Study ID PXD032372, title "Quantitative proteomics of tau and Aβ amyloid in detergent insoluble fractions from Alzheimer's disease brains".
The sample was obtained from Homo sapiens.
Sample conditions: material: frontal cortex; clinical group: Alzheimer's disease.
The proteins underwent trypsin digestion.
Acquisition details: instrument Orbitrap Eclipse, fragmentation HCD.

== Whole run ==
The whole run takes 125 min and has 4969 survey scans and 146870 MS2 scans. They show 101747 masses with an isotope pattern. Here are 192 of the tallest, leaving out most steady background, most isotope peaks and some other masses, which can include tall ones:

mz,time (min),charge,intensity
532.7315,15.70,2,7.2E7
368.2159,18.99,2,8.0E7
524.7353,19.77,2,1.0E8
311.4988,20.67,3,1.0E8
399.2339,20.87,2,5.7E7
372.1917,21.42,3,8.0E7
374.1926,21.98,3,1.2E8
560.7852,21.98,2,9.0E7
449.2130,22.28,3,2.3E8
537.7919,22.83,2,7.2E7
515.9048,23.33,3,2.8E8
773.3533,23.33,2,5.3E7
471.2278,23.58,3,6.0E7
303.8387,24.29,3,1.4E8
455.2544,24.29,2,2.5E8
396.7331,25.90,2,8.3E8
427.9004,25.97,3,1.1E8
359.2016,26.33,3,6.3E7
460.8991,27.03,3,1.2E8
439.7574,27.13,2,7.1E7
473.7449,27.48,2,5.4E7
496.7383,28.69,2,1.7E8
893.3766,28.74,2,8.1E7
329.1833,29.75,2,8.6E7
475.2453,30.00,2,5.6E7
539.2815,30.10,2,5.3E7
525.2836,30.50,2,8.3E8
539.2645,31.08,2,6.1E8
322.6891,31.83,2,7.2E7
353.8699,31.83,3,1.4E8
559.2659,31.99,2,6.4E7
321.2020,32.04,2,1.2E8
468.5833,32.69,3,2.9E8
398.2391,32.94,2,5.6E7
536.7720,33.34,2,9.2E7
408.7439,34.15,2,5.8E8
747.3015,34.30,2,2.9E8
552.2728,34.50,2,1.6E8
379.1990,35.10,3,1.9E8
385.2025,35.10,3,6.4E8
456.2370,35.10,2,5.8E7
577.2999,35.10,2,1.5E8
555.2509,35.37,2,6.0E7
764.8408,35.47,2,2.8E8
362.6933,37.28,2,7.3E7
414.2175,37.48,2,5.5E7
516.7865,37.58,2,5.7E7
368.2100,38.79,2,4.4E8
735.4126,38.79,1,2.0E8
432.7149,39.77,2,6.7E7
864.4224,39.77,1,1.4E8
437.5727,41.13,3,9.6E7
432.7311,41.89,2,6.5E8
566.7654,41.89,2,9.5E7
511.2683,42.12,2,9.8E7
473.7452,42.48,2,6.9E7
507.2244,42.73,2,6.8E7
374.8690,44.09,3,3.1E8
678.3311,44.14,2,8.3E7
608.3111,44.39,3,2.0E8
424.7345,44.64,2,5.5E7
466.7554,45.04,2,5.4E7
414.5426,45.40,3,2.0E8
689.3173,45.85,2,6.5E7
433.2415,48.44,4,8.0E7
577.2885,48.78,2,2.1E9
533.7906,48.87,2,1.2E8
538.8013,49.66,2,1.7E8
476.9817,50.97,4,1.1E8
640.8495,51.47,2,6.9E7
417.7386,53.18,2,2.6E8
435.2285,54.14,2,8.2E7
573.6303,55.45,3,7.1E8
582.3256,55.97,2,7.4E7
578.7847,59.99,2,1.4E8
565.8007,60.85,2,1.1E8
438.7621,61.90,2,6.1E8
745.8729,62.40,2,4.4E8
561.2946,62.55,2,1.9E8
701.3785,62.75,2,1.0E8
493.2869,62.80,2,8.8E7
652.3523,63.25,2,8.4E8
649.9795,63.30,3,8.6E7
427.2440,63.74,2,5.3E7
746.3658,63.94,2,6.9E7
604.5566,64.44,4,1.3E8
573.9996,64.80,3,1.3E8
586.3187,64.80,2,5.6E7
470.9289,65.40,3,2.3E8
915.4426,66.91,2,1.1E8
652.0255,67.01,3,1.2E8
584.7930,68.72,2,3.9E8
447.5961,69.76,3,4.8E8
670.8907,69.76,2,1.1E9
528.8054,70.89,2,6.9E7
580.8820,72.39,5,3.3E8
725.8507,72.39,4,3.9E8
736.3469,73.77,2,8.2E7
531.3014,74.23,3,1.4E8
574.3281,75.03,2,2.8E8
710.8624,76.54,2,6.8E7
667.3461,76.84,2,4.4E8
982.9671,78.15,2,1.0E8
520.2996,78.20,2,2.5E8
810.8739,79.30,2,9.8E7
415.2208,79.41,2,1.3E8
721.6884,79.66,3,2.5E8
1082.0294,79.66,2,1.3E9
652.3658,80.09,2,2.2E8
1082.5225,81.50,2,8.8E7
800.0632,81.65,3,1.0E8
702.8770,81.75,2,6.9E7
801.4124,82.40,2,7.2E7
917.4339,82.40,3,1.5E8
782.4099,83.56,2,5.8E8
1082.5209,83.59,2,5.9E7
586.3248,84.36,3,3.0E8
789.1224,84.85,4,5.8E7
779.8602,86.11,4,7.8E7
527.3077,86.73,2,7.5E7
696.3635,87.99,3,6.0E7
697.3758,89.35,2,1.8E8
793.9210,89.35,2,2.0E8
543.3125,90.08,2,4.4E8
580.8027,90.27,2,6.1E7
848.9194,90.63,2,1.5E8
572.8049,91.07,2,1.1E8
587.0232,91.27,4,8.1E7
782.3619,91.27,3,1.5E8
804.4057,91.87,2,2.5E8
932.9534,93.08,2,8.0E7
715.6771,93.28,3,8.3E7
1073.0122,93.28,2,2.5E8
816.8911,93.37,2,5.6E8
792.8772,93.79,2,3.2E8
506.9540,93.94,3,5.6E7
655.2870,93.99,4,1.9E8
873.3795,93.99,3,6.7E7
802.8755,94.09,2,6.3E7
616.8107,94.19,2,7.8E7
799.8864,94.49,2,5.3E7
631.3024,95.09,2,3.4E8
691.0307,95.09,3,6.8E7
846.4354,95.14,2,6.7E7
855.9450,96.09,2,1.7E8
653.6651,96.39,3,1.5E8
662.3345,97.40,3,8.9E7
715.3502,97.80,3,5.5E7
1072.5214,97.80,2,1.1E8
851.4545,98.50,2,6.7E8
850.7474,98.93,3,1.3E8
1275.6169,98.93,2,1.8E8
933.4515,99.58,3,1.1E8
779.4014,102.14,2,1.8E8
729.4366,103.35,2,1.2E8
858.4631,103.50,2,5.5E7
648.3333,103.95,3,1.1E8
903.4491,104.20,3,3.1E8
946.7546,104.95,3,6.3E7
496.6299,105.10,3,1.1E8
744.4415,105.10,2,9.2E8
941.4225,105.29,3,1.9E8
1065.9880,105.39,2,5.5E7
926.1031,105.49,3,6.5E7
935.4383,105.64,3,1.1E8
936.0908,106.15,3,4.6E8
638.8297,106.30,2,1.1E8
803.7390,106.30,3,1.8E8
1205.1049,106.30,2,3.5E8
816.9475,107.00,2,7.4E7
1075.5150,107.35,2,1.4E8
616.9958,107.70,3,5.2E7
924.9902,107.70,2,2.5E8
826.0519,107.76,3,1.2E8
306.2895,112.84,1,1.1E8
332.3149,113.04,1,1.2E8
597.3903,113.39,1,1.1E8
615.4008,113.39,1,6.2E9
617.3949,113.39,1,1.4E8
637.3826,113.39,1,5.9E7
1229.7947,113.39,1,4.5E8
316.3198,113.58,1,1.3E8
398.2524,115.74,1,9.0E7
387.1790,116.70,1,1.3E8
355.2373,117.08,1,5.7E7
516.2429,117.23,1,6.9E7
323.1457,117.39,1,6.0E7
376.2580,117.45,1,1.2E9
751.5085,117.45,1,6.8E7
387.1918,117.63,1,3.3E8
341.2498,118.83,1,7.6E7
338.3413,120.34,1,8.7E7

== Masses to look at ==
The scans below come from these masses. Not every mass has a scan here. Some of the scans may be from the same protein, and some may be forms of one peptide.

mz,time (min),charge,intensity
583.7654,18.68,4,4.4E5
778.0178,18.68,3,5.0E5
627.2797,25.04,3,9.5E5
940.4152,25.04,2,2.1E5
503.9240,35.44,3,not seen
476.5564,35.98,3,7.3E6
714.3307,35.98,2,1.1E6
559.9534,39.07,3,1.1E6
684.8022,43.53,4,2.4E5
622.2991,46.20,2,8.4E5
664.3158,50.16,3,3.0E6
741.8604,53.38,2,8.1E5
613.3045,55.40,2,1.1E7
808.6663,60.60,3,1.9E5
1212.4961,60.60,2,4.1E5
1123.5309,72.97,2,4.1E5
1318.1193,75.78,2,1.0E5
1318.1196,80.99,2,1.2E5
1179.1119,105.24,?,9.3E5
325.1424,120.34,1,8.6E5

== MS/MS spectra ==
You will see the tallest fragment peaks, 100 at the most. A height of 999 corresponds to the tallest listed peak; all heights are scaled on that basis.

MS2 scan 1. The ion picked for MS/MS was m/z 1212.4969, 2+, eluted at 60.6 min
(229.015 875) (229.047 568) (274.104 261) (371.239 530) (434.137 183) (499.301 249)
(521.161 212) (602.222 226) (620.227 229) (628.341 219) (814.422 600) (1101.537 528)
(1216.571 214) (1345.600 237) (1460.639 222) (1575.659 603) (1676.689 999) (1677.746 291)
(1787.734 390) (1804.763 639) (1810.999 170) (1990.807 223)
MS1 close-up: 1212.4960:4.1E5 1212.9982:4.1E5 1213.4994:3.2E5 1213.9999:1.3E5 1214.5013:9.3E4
Matched peaks:
- y3, 371.239
- y4, 499.301
- y5, 628.341
- y6, 814.422
- y9, 1101.537
- y10, 1216.571
- y11, 1345.600
- y12, 1460.639
- y13, 1575.659
- y14, 1676.689
- y15, 1804.763
- b3, 274.104
- b4, 434.137
- b5, 521.161
- b6, 620.227
- y15-NH3, 1787.734
- b6-H2O, 602.222
Best candidate: SADC(cam)SVQTDDEDSAEWEQPVR
How sure: 99%
Runners-up: none found
Source protein: Protein bassoon (BSN, Q9UPA5)

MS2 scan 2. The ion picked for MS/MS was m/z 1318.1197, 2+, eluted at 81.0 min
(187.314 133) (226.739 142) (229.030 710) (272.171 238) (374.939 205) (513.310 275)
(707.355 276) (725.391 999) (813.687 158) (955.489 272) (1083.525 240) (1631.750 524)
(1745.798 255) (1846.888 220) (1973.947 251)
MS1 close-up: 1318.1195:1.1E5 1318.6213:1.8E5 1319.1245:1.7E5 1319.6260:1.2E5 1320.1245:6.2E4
Matched peaks:
- y2, 272.171
- y4, 513.310
- y6, 725.391
- y8, 955.489
- y9, 1083.525
- y14, 1631.750
- y17, 1973.947
Best candidate: AM(ox)SSVGIQTISDC(cam)SVQTEPDQLPR
How sure: 90%
Runners-up: none found
Source protein: Protein bassoon (BSN, Q9UPA5)

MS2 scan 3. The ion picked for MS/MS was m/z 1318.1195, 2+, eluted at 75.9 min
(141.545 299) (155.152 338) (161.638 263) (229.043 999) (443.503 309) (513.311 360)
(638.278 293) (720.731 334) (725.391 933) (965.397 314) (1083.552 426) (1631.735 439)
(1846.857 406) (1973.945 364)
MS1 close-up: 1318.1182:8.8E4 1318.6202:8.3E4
The same precursor as scan 2, but 5 min earlier. Recurring here: scan 2's y4, y6, y14 and y17.
Matched peaks:
- y4, 513.311
- y6, 725.391
- y9, 1083.552
- y14, 1631.735
- y17, 1973.945
- b18-CH4SO, 1846.857
Best candidate: AM(ox)SSVGIQTISDC(cam)SVQTEPDQLPR
How sure: 60%
Runners-up: none found
Source protein: Protein bassoon (BSN, Q9UPA5), if the peptide is right

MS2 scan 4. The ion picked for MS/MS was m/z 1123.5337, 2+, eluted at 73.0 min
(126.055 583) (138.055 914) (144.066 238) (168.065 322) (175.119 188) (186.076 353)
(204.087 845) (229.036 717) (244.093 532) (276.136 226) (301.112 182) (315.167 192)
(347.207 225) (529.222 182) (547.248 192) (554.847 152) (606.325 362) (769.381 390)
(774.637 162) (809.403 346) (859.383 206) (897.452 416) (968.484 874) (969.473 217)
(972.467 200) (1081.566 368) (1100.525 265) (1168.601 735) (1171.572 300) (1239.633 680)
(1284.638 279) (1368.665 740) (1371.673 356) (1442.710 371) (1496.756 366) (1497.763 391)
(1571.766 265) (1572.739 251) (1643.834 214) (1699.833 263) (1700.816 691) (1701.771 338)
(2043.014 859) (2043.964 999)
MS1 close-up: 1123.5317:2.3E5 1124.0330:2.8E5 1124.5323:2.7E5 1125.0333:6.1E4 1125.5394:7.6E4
Matched peaks:
- y1, 175.119
- y3, 347.207
- y6, 606.325
- y7, 769.381
- y8, 897.452
- y9, 968.484
- y10, 1081.566
- y11, 1168.601
- y12, 1239.633
- y13, 1368.665
- y14, 1496.756
- y15, 1643.834
- y16, 1700.816
- b3, 244.093
- b6, 547.248
- HexNAc fragment, 138.055
- HexNAc fragment, 144.066
- HexNAc-2H2O, 168.065
- HexNAc-H2O, 186.076
- HexNAc, 204.087
- Y0, 2043.014
- internal-FQ, 276.136
- y14 13C, 1497.763
Best candidate: GDAVGFQEASLAQYSATTAR with O-linked sugar of composition HexNAc1 (+203.079 Da); the site is not settled
How sure: 90%
Runners-up: none found
Source protein: Protein bassoon (BSN, Q9UPA5)

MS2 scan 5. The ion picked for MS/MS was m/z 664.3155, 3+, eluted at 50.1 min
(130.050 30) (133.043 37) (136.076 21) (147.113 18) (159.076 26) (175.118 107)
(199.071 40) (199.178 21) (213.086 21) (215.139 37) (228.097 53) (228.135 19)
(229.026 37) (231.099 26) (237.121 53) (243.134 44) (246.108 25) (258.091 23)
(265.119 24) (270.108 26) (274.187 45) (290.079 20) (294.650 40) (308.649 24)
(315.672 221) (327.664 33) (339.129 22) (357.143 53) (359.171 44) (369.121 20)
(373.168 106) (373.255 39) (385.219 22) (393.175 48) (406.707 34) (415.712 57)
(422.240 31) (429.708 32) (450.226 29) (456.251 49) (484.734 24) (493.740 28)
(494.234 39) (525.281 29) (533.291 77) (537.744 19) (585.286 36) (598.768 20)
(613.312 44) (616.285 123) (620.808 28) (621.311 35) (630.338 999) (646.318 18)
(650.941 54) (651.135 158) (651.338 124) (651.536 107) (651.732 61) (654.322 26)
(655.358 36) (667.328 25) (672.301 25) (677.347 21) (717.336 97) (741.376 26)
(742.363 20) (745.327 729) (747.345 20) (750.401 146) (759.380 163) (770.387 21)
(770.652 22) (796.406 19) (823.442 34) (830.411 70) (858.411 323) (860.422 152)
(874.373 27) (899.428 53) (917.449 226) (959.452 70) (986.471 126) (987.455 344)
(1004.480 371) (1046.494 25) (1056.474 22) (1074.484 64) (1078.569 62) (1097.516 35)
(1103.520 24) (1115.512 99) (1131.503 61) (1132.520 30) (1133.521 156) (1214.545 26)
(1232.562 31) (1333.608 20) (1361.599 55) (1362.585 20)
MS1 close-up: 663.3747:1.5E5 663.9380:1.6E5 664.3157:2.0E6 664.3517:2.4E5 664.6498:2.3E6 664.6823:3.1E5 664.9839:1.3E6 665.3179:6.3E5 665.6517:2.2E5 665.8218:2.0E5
Matched peaks:
- y1, 175.118
- y2, 274.187
- y3, 373.255
- y4, 533.291
- y5, 630.338
- y5++, 315.672
- y6, 759.380
- y7, 860.422
- y8, 917.449
- y9, 1004.480
- y10, 1133.521
- b3, 385.219
- b4, 456.251
- b5, 616.285
- b5++, 308.649
- b6, 745.327
- b6++, 373.168
- b7, 858.411
- b7++, 429.708
- b8, 987.455
- b8++, 494.234
- b9, 1074.484
- b9++, 537.744
- b10, 1131.503
- b11, 1232.562
- b12, 1361.599
- y5-NH3, 613.312
- y6-H2O, 741.376
- y8-H2O++, 450.226
- y9-H2O, 986.471
- y9-H2O++, 493.740
- y10-H2O, 1115.512
- b9-H2O, 1056.474
- b11-H2O, 1214.545
- b12-H2O++, 672.301
- a6, 717.336
- a7, 830.411
- a8, 959.452
- a9, 1046.494
- a10, 1103.520
- a12, 1333.608
- internal-GT, 159.076
- internal-TE-H2O, 213.086
- internal-EL-CO, 215.139
- internal-SGT-H2O, 228.097
- internal-TE, 231.099
- internal-EL, 243.134
- internal-SGT, 246.108
- internal-PC(cam), 258.091
- internal-C(cam)E, 290.079
- internal-C(cam)VV, 359.171
- imm C(cam), 133.043
Best candidate: LRDAC(cam)ELESGTEPC(cam)VVR
How sure: 99%
Runners-up: none found
Source protein: Protein bassoon (BSN, Q9UPA5)

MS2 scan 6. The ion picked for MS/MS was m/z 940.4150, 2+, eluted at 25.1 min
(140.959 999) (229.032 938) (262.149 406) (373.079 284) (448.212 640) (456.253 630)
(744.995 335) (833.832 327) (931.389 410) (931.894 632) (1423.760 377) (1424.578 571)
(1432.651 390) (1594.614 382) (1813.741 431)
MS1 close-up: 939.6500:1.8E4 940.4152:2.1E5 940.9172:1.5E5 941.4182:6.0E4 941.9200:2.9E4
Matched peaks:
- y2, 262.149
- y4, 448.212
- y13, 1424.578
- b4, 456.253
- parent-NH3++, 931.894
Best candidate: RIADSSVQTDDEDGESR
How sure: 60%
Runners-up: none found
Source protein: Protein bassoon (BSN, Q9UPA5), if the peptide is right

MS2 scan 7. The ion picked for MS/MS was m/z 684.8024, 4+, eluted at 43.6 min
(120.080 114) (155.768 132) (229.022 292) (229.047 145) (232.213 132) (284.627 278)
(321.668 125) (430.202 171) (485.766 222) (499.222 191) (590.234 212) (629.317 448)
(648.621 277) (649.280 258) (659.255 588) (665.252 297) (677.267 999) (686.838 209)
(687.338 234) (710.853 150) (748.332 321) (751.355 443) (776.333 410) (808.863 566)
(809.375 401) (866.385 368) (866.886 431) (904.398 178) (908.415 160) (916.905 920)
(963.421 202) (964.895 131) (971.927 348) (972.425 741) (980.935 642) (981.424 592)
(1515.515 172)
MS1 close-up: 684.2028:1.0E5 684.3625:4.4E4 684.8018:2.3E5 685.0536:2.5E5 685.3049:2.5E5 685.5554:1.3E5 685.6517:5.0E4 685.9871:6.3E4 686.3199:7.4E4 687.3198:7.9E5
Matched peaks:
- y7++, 485.766
- y10++, 629.317
- y11++, 686.838
- y12++, 751.355
- y13++, 808.863
- y14++, 866.385
- y15++, 916.905
- y16++, 980.935
- b4, 430.202
- b5, 590.234
- b6, 677.267
- b7, 776.333
- b8, 904.398
- y16-H2O++, 971.927
- y16-NH3++, 972.425
- b6-H2O, 659.255
- y11++ 13C, 687.338
- y14++ 13C, 866.886
Best candidate: RSADC(cam)SVQTDDEDSAEWEQPVRR
How sure: 99%
Runners-up: none found
Source protein: Protein bassoon (BSN, Q9UPA5)

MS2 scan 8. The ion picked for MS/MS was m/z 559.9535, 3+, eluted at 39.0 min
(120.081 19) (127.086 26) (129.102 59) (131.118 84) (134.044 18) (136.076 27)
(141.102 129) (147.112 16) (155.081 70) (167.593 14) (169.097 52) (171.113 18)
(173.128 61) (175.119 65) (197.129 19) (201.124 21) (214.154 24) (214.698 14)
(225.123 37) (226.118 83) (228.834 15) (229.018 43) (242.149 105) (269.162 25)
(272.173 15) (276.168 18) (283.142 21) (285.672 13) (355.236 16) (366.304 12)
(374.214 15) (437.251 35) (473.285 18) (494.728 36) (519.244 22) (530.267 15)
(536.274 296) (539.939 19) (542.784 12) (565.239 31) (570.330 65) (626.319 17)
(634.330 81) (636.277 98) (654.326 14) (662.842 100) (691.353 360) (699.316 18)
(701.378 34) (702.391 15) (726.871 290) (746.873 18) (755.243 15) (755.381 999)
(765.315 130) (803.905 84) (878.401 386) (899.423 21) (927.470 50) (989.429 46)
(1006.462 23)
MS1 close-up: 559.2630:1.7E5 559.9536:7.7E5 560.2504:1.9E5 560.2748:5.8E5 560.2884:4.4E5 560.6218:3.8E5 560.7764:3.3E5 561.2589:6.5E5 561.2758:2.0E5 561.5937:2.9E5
Matched peaks:
- y1, 175.119
- y4, 374.214
- y5, 473.285
- y6, 570.330
- y6++, 285.672
- y7, 701.378
- y9, 927.470
- y12++, 634.330
- y13++, 662.842
- y14++, 691.353
- y15++, 726.871
- y16++, 755.381
- y17++, 803.905
- y17+++, 536.274
- b2, 169.097
- b3, 226.118
- y13-NH3++, 654.326
- y16-NH3++, 746.873
- a2, 141.102
- internal-PG-CO, 127.086
- internal-PG, 155.081
- internal-PV, 197.129
- internal-PGAG, 283.142
Best candidate: APGAGGPSRPEMPVGAAR
How sure: 99%
Runners-up: none found
Source protein: Protein bassoon (BSN, Q9UPA5)
Probable co-eluting peptide: LQLEAC(cam)ETR, charge 2, m/z 560.28; its peaks: b2 242.149, y2 276.168, b3 355.236, y4 565.239, y5 636.277, y6 765.315, y7 878.401, y8 1006.462

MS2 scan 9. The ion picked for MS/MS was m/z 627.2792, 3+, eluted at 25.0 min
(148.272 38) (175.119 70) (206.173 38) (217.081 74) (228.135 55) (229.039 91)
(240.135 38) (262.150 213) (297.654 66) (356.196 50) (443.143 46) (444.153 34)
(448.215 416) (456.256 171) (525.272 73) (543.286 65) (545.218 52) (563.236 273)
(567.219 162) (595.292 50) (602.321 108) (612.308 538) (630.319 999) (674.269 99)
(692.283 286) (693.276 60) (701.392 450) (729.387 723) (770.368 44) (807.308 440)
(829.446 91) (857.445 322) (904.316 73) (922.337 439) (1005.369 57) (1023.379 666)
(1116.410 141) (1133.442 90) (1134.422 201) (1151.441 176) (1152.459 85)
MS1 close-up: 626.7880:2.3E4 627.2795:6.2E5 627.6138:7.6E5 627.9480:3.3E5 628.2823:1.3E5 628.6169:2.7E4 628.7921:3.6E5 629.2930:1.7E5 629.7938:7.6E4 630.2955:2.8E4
Matched peaks:
- y1, 175.119
- y2, 262.150
- y4, 448.215
- y5, 563.236
- y6, 692.283
- y7, 807.308
- y8, 922.337
- y9, 1023.379
- y10, 1151.441
- b4, 456.256
- b5, 543.286
- b6, 630.319
- b7, 729.387
- b8, 857.445
- y6-H2O, 674.269
- y9-H2O, 1005.369
- y10-NH3, 1134.422
- y10-H2O++, 567.219
- b5-H2O, 525.272
- b6-H2O, 612.308
- b7-H2O++, 356.196
- a6, 602.321
- a7, 701.392
- a8, 829.446
- internal-TD, 217.081
- internal-VQ, 228.135
Best candidate: RIADSSVQTDDEDGESR
How sure: 99%
Runners-up: none found
Source protein: Protein bassoon (BSN, Q9UPA5)

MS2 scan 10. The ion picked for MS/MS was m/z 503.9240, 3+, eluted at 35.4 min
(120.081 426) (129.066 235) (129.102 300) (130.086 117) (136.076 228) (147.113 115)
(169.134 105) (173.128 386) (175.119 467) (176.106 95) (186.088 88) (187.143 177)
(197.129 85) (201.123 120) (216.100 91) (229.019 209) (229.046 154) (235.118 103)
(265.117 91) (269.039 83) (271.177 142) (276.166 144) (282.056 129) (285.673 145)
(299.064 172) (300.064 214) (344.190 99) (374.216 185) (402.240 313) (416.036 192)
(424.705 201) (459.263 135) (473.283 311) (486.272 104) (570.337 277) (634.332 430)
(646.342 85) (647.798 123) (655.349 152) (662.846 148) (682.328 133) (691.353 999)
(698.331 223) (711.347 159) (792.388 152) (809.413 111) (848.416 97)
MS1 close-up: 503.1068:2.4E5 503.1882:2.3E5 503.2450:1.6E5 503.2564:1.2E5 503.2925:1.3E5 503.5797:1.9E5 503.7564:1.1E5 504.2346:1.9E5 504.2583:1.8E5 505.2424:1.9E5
Compared with scan 8, this peptide measures about 168.09 Da lighter. Shared peaks include scan 8's y1, y4, y5, y6, y6++, y12++, y13++ and y14++.
Matched peaks:
- y1, 175.119
- y4, 374.216
- y5, 473.283
- y6, 570.337
- y6++, 285.673
- y12++, 634.332
- y13++, 662.846
- y14++, 691.353
- b2, 129.066
- b3, 186.088
- internal-PSRPEM, 698.331
Best candidate: GAGGPSRPEMPVGAAR
How sure: 90%
Runners-up: none found
Source protein: Protein bassoon (BSN, Q9UPA5)

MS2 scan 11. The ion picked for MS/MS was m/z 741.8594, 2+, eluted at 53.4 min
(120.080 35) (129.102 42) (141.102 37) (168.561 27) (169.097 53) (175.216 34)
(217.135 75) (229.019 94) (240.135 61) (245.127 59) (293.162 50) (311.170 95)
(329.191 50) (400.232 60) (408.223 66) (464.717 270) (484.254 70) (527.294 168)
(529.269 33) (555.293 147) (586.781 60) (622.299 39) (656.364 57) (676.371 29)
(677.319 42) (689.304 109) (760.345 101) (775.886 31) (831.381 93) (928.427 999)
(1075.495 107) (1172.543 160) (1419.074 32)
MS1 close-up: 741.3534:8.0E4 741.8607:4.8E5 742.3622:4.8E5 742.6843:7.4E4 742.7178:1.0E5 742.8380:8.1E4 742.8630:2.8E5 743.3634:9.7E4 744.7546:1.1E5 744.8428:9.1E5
Matched peaks:
- y3, 329.191
- y4, 400.232
- y5, 529.269
- y6, 689.304
- y7, 760.345
- y8, 831.381
- y9, 928.427
- y9++, 464.717
- y10, 1075.495
- y11, 1172.543
- y11++, 586.781
- y12++, 622.299
- b2, 240.135
- b3, 311.170
- b4, 408.223
- b5, 555.293
- b3-H2O, 293.162
- a5, 527.294
- internal-AP-CO, 141.102
- internal-AP, 169.097
- internal-PF-CO, 217.135
- internal-PF, 245.127
- internal-PFPAA, 484.254
- imm F, 120.080
Best candidate: (pyro)-QKAPFPAAC(cam)EAPGR
How sure: 99%
Runners-up: none found
Source protein: Protein bassoon (BSN, Q9UPA5)

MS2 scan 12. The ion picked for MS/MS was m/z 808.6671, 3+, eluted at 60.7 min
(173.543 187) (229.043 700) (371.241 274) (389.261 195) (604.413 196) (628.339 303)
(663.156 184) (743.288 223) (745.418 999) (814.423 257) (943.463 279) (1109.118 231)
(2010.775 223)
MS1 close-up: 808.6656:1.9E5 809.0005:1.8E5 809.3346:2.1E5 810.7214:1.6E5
The same neutral mass as scan 1, in a different charge state and at about the same time. The peaks in common include scan 1's y3, y5 and y6.
Matched peaks:
- y3, 371.241
- y5, 628.339
- y6, 814.423
- y7, 943.463
Best candidate: SADC(cam)SVQTDDEDSAEWEQPVR
How sure: 60%
Runners-up: none found
Source protein: Protein bassoon (BSN, Q9UPA5), if the peptide is right

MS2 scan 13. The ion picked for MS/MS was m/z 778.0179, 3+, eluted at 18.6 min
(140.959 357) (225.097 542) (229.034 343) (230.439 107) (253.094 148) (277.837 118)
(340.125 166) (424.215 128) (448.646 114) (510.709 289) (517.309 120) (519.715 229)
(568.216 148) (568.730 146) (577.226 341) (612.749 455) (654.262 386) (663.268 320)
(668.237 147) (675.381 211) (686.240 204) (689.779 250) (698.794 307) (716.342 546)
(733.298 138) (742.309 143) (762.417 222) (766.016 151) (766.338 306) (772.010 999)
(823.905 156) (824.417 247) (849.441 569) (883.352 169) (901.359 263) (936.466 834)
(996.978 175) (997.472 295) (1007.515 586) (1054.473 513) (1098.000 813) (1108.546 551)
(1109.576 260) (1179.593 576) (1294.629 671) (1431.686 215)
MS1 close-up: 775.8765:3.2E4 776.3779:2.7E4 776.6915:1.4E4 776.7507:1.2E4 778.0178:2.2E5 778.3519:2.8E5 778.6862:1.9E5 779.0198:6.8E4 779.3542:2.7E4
Matched peaks:
- y5, 517.309
- y7, 675.381
- y8, 762.417
- y9, 849.441
- y10, 936.466
- y11, 1007.515
- y12, 1108.546
- y13, 1179.593
- y14, 1294.629
- y15, 1431.686
- y15++, 716.342
- y17++, 823.905
- y21++, 996.978
- y22++, 1054.473
- y23++, 1098.000
- b2, 225.097
- b3, 340.125
- b7, 686.240
- b9, 901.359
- b10++, 519.715
- b11++, 577.226
- b12++, 612.749
- b13++, 663.268
- b14++, 698.794
- b15++, 742.309
- b7-H2O, 668.237
- b9-H2O, 883.352
- b10-H2O++, 510.709
- b11-H2O++, 568.216
- b13-H2O++, 654.262
- b14-H2O++, 689.779
- b15-H2O++, 733.298
- parent-H2O+++, 772.010
- internal-HD, 253.094
- y21++ 13C, 997.472
Best candidate: HSDSGSDSKHDATASSSSAAATVR
How sure: 99%
Runners-up: none found
Source protein: Protein bassoon (BSN, Q9UPA5)

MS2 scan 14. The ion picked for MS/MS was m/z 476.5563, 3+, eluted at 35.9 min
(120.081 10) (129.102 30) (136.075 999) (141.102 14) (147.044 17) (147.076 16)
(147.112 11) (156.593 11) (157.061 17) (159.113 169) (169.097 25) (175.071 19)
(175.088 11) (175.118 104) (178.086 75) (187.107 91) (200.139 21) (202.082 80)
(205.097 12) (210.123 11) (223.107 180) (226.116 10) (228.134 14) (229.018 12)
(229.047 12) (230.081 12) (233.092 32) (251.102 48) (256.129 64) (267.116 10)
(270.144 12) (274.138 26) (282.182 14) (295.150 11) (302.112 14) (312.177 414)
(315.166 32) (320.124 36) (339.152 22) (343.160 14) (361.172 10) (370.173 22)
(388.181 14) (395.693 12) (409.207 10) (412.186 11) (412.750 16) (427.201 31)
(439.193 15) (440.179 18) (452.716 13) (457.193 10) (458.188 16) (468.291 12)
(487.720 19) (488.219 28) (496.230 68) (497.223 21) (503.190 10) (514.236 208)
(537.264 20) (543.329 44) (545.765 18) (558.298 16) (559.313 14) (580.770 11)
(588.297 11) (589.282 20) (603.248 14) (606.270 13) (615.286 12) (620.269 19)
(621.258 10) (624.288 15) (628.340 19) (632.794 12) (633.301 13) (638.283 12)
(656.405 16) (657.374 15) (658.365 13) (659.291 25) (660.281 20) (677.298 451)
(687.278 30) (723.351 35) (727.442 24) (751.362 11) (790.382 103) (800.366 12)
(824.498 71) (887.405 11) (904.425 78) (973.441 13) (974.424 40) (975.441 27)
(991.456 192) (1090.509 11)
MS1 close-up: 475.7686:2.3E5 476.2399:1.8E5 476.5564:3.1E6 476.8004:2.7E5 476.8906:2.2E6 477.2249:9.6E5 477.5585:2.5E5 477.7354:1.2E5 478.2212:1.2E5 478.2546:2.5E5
Matched peaks:
- y1, 175.118
- y2, 312.177
- y2++, 156.593
- y3, 427.201
- y4, 514.236
- y5, 677.298
- y5++, 339.152
- y6, 790.382
- y6++, 395.693
- y7, 904.425
- y7++, 452.716
- y8, 991.456
- y8++, 496.230
- y9++, 545.765
- y10++, 589.282
- y11++, 632.794
- b2, 251.102
- b7, 751.362
- y2-NH3, 295.150
- y3-H2O++, 205.097
- y5-H2O, 659.291
- y7-NH3, 887.405
- y8-H2O, 973.441
- y8-NH3, 974.424
- y8-NH3++, 487.720
- y10-NH3++, 580.770
- y11-NH3++, 624.288
- b2-H2O, 233.092
- b3-H2O, 320.124
- b6-H2O, 620.269
- a2, 223.107
- internal-SS-CO, 147.076
- internal-SS-H2O, 157.061
- internal-SV-CO, 159.113
- internal-SV-H2O, 169.097
- internal-SS, 175.071
- internal-SV, 187.107
- internal-NI-CO, 200.139
- internal-SN, 202.082
- internal-NI, 228.134
- internal-SSV-H2O, 256.129
- internal-SSV, 274.138
- internal-SNI, 315.166
- internal-SSVS, 361.172
- internal-SVSN, 388.181
- internal-YSDH, 503.190
- imm Y, 136.075
- y11++ 13C, 633.301
Best candidate: YSSVSNIYSDHR
How sure: 99%
Runners-up: none found
Source protein: Protein bassoon (BSN, Q9UPA5)

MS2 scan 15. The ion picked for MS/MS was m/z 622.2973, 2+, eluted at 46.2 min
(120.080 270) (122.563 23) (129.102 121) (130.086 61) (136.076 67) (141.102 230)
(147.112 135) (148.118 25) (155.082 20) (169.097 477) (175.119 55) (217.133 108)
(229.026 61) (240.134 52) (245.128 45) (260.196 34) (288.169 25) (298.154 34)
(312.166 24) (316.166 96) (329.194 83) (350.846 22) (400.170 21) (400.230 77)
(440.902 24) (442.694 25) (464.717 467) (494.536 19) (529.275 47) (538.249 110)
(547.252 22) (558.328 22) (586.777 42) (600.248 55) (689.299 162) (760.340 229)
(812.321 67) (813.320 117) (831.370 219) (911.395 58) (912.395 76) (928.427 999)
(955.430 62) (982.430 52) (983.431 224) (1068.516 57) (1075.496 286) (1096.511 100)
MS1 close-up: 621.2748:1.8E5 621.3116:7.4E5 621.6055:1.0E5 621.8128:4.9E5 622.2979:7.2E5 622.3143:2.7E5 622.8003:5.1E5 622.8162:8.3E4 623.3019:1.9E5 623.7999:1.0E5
Compared with scan 11, the neutral mass is about 239.12 Da lighter. Shared peaks include scan 11's y5, y6, y7, y8, y9, y9++, y10 and y11++. Shifted by that mass: scan 11's b4 to 169.097 (b2 here), b5 to 316.166 (b3 here).
Matched peaks:
- y1, 175.119
- y3, 329.194
- y4, 400.230
- y5, 529.275
- y6, 689.299
- y7, 760.340
- y8, 831.370
- y9, 928.427
- y9++, 464.717
- y10, 1075.496
- y10++, 538.249
- y11++, 586.777
- b2, 169.097
- b3, 316.166
- y3-NH3, 312.166
- y9-NH3, 911.395
- b3-H2O, 298.154
- a2, 141.102
- a3, 288.169
- internal-PG, 155.082
- internal-PF-CO, 217.133
- internal-PAA, 240.134
- internal-PF, 245.128
- imm F, 120.080
Best candidate: APFPAAC(cam)EAPGR
How sure: 99%
Runners-up: none found
Source protein: Protein bassoon (BSN, Q9UPA5)

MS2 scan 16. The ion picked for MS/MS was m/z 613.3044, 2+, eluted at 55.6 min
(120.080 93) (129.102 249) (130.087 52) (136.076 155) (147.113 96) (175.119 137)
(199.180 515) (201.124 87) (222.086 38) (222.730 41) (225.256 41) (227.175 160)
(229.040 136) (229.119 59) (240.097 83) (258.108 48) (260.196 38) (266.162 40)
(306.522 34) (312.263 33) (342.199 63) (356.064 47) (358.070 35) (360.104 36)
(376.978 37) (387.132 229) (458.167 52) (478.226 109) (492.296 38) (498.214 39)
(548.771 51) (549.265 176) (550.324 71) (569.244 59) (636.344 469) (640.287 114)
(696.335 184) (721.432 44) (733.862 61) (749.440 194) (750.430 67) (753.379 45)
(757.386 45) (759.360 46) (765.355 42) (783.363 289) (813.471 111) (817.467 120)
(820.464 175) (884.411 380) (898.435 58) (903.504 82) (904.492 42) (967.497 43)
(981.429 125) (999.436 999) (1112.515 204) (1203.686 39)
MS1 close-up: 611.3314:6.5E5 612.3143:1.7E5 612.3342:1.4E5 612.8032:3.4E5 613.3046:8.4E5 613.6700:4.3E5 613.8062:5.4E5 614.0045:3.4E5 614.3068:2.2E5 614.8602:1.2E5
Matched peaks:
- y1, 175.119
- y4, 478.226
- y5, 549.265
- y6, 696.335
- y7, 783.363
- y8, 884.411
- y9, 999.436
- y10, 1112.515
- b2, 227.175
- b3, 342.199
- y7-H2O, 765.355
- y9-H2O, 981.429
- a2, 199.180
- internal-LD-CO, 201.124
- internal-LD, 229.119
- imm F, 120.080
Best candidate: LLDTSFASSER
How sure: 99%
Runners-up: none found
Source protein: Protein bassoon (BSN, Q9UPA5)

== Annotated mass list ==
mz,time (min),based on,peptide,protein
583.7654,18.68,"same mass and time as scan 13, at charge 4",HSDSGSDSKHDATASSSSAAATVR,BSN
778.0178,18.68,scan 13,HSDSGSDSKHDATASSSSAAATVR,BSN
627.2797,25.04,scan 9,RIADSSVQTDDEDGESR,BSN
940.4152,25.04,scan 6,RIADSSVQTDDEDGESR (uncertain),"BSN, if the peptide is right"
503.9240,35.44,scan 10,GAGGPSRPEMPVGAAR,BSN
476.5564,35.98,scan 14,YSSVSNIYSDHR,BSN
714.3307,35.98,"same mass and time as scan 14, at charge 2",YSSVSNIYSDHR,BSN
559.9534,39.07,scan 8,APGAGGPSRPEMPVGAAR,BSN
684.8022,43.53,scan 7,RSADC(cam)SVQTDDEDSAEWEQPVRR,BSN
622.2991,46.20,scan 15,APFPAAC(cam)EAPGR,BSN
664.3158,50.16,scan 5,LRDAC(cam)ELESGTEPC(cam)VVR,BSN
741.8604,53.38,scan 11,(pyro)-QKAPFPAAC(cam)EAPGR,BSN
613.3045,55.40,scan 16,LLDTSFASSER,BSN
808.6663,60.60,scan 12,SADC(cam)SVQTDDEDSAEWEQPVR (uncertain),"BSN, if the peptide is right"
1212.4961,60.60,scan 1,SADC(cam)SVQTDDEDSAEWEQPVR,BSN
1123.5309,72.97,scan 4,"GDAVGFQEASLAQYSATTAR and O-linked sugar of composition HexNAc1 (+203.079 Da), position not fixed by the fragments",BSN
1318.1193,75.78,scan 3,AM(ox)SSVGIQTISDC(cam)SVQTEPDQLPR (uncertain),"BSN, if the peptide is right"
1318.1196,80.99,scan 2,AM(ox)SSVGIQTISDC(cam)SVQTEPDQLPR,BSN
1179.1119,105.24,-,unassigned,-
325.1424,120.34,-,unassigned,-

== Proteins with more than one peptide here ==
- Scans 1, 2, 4, 5, 7, 8, 9, 10, 11, 13, 14, 15 and 16: 13 peptides of Protein bassoon (BSN, Q9UPA5). These scans cover residues 2061-2072, 2077-2096, 2290-2307, 2473-2486, 2562-2595, 2606-2628, 2636-2683 and 2806-2816 of its 3926 residues. Scans 3, 6 and 12 may belong here too.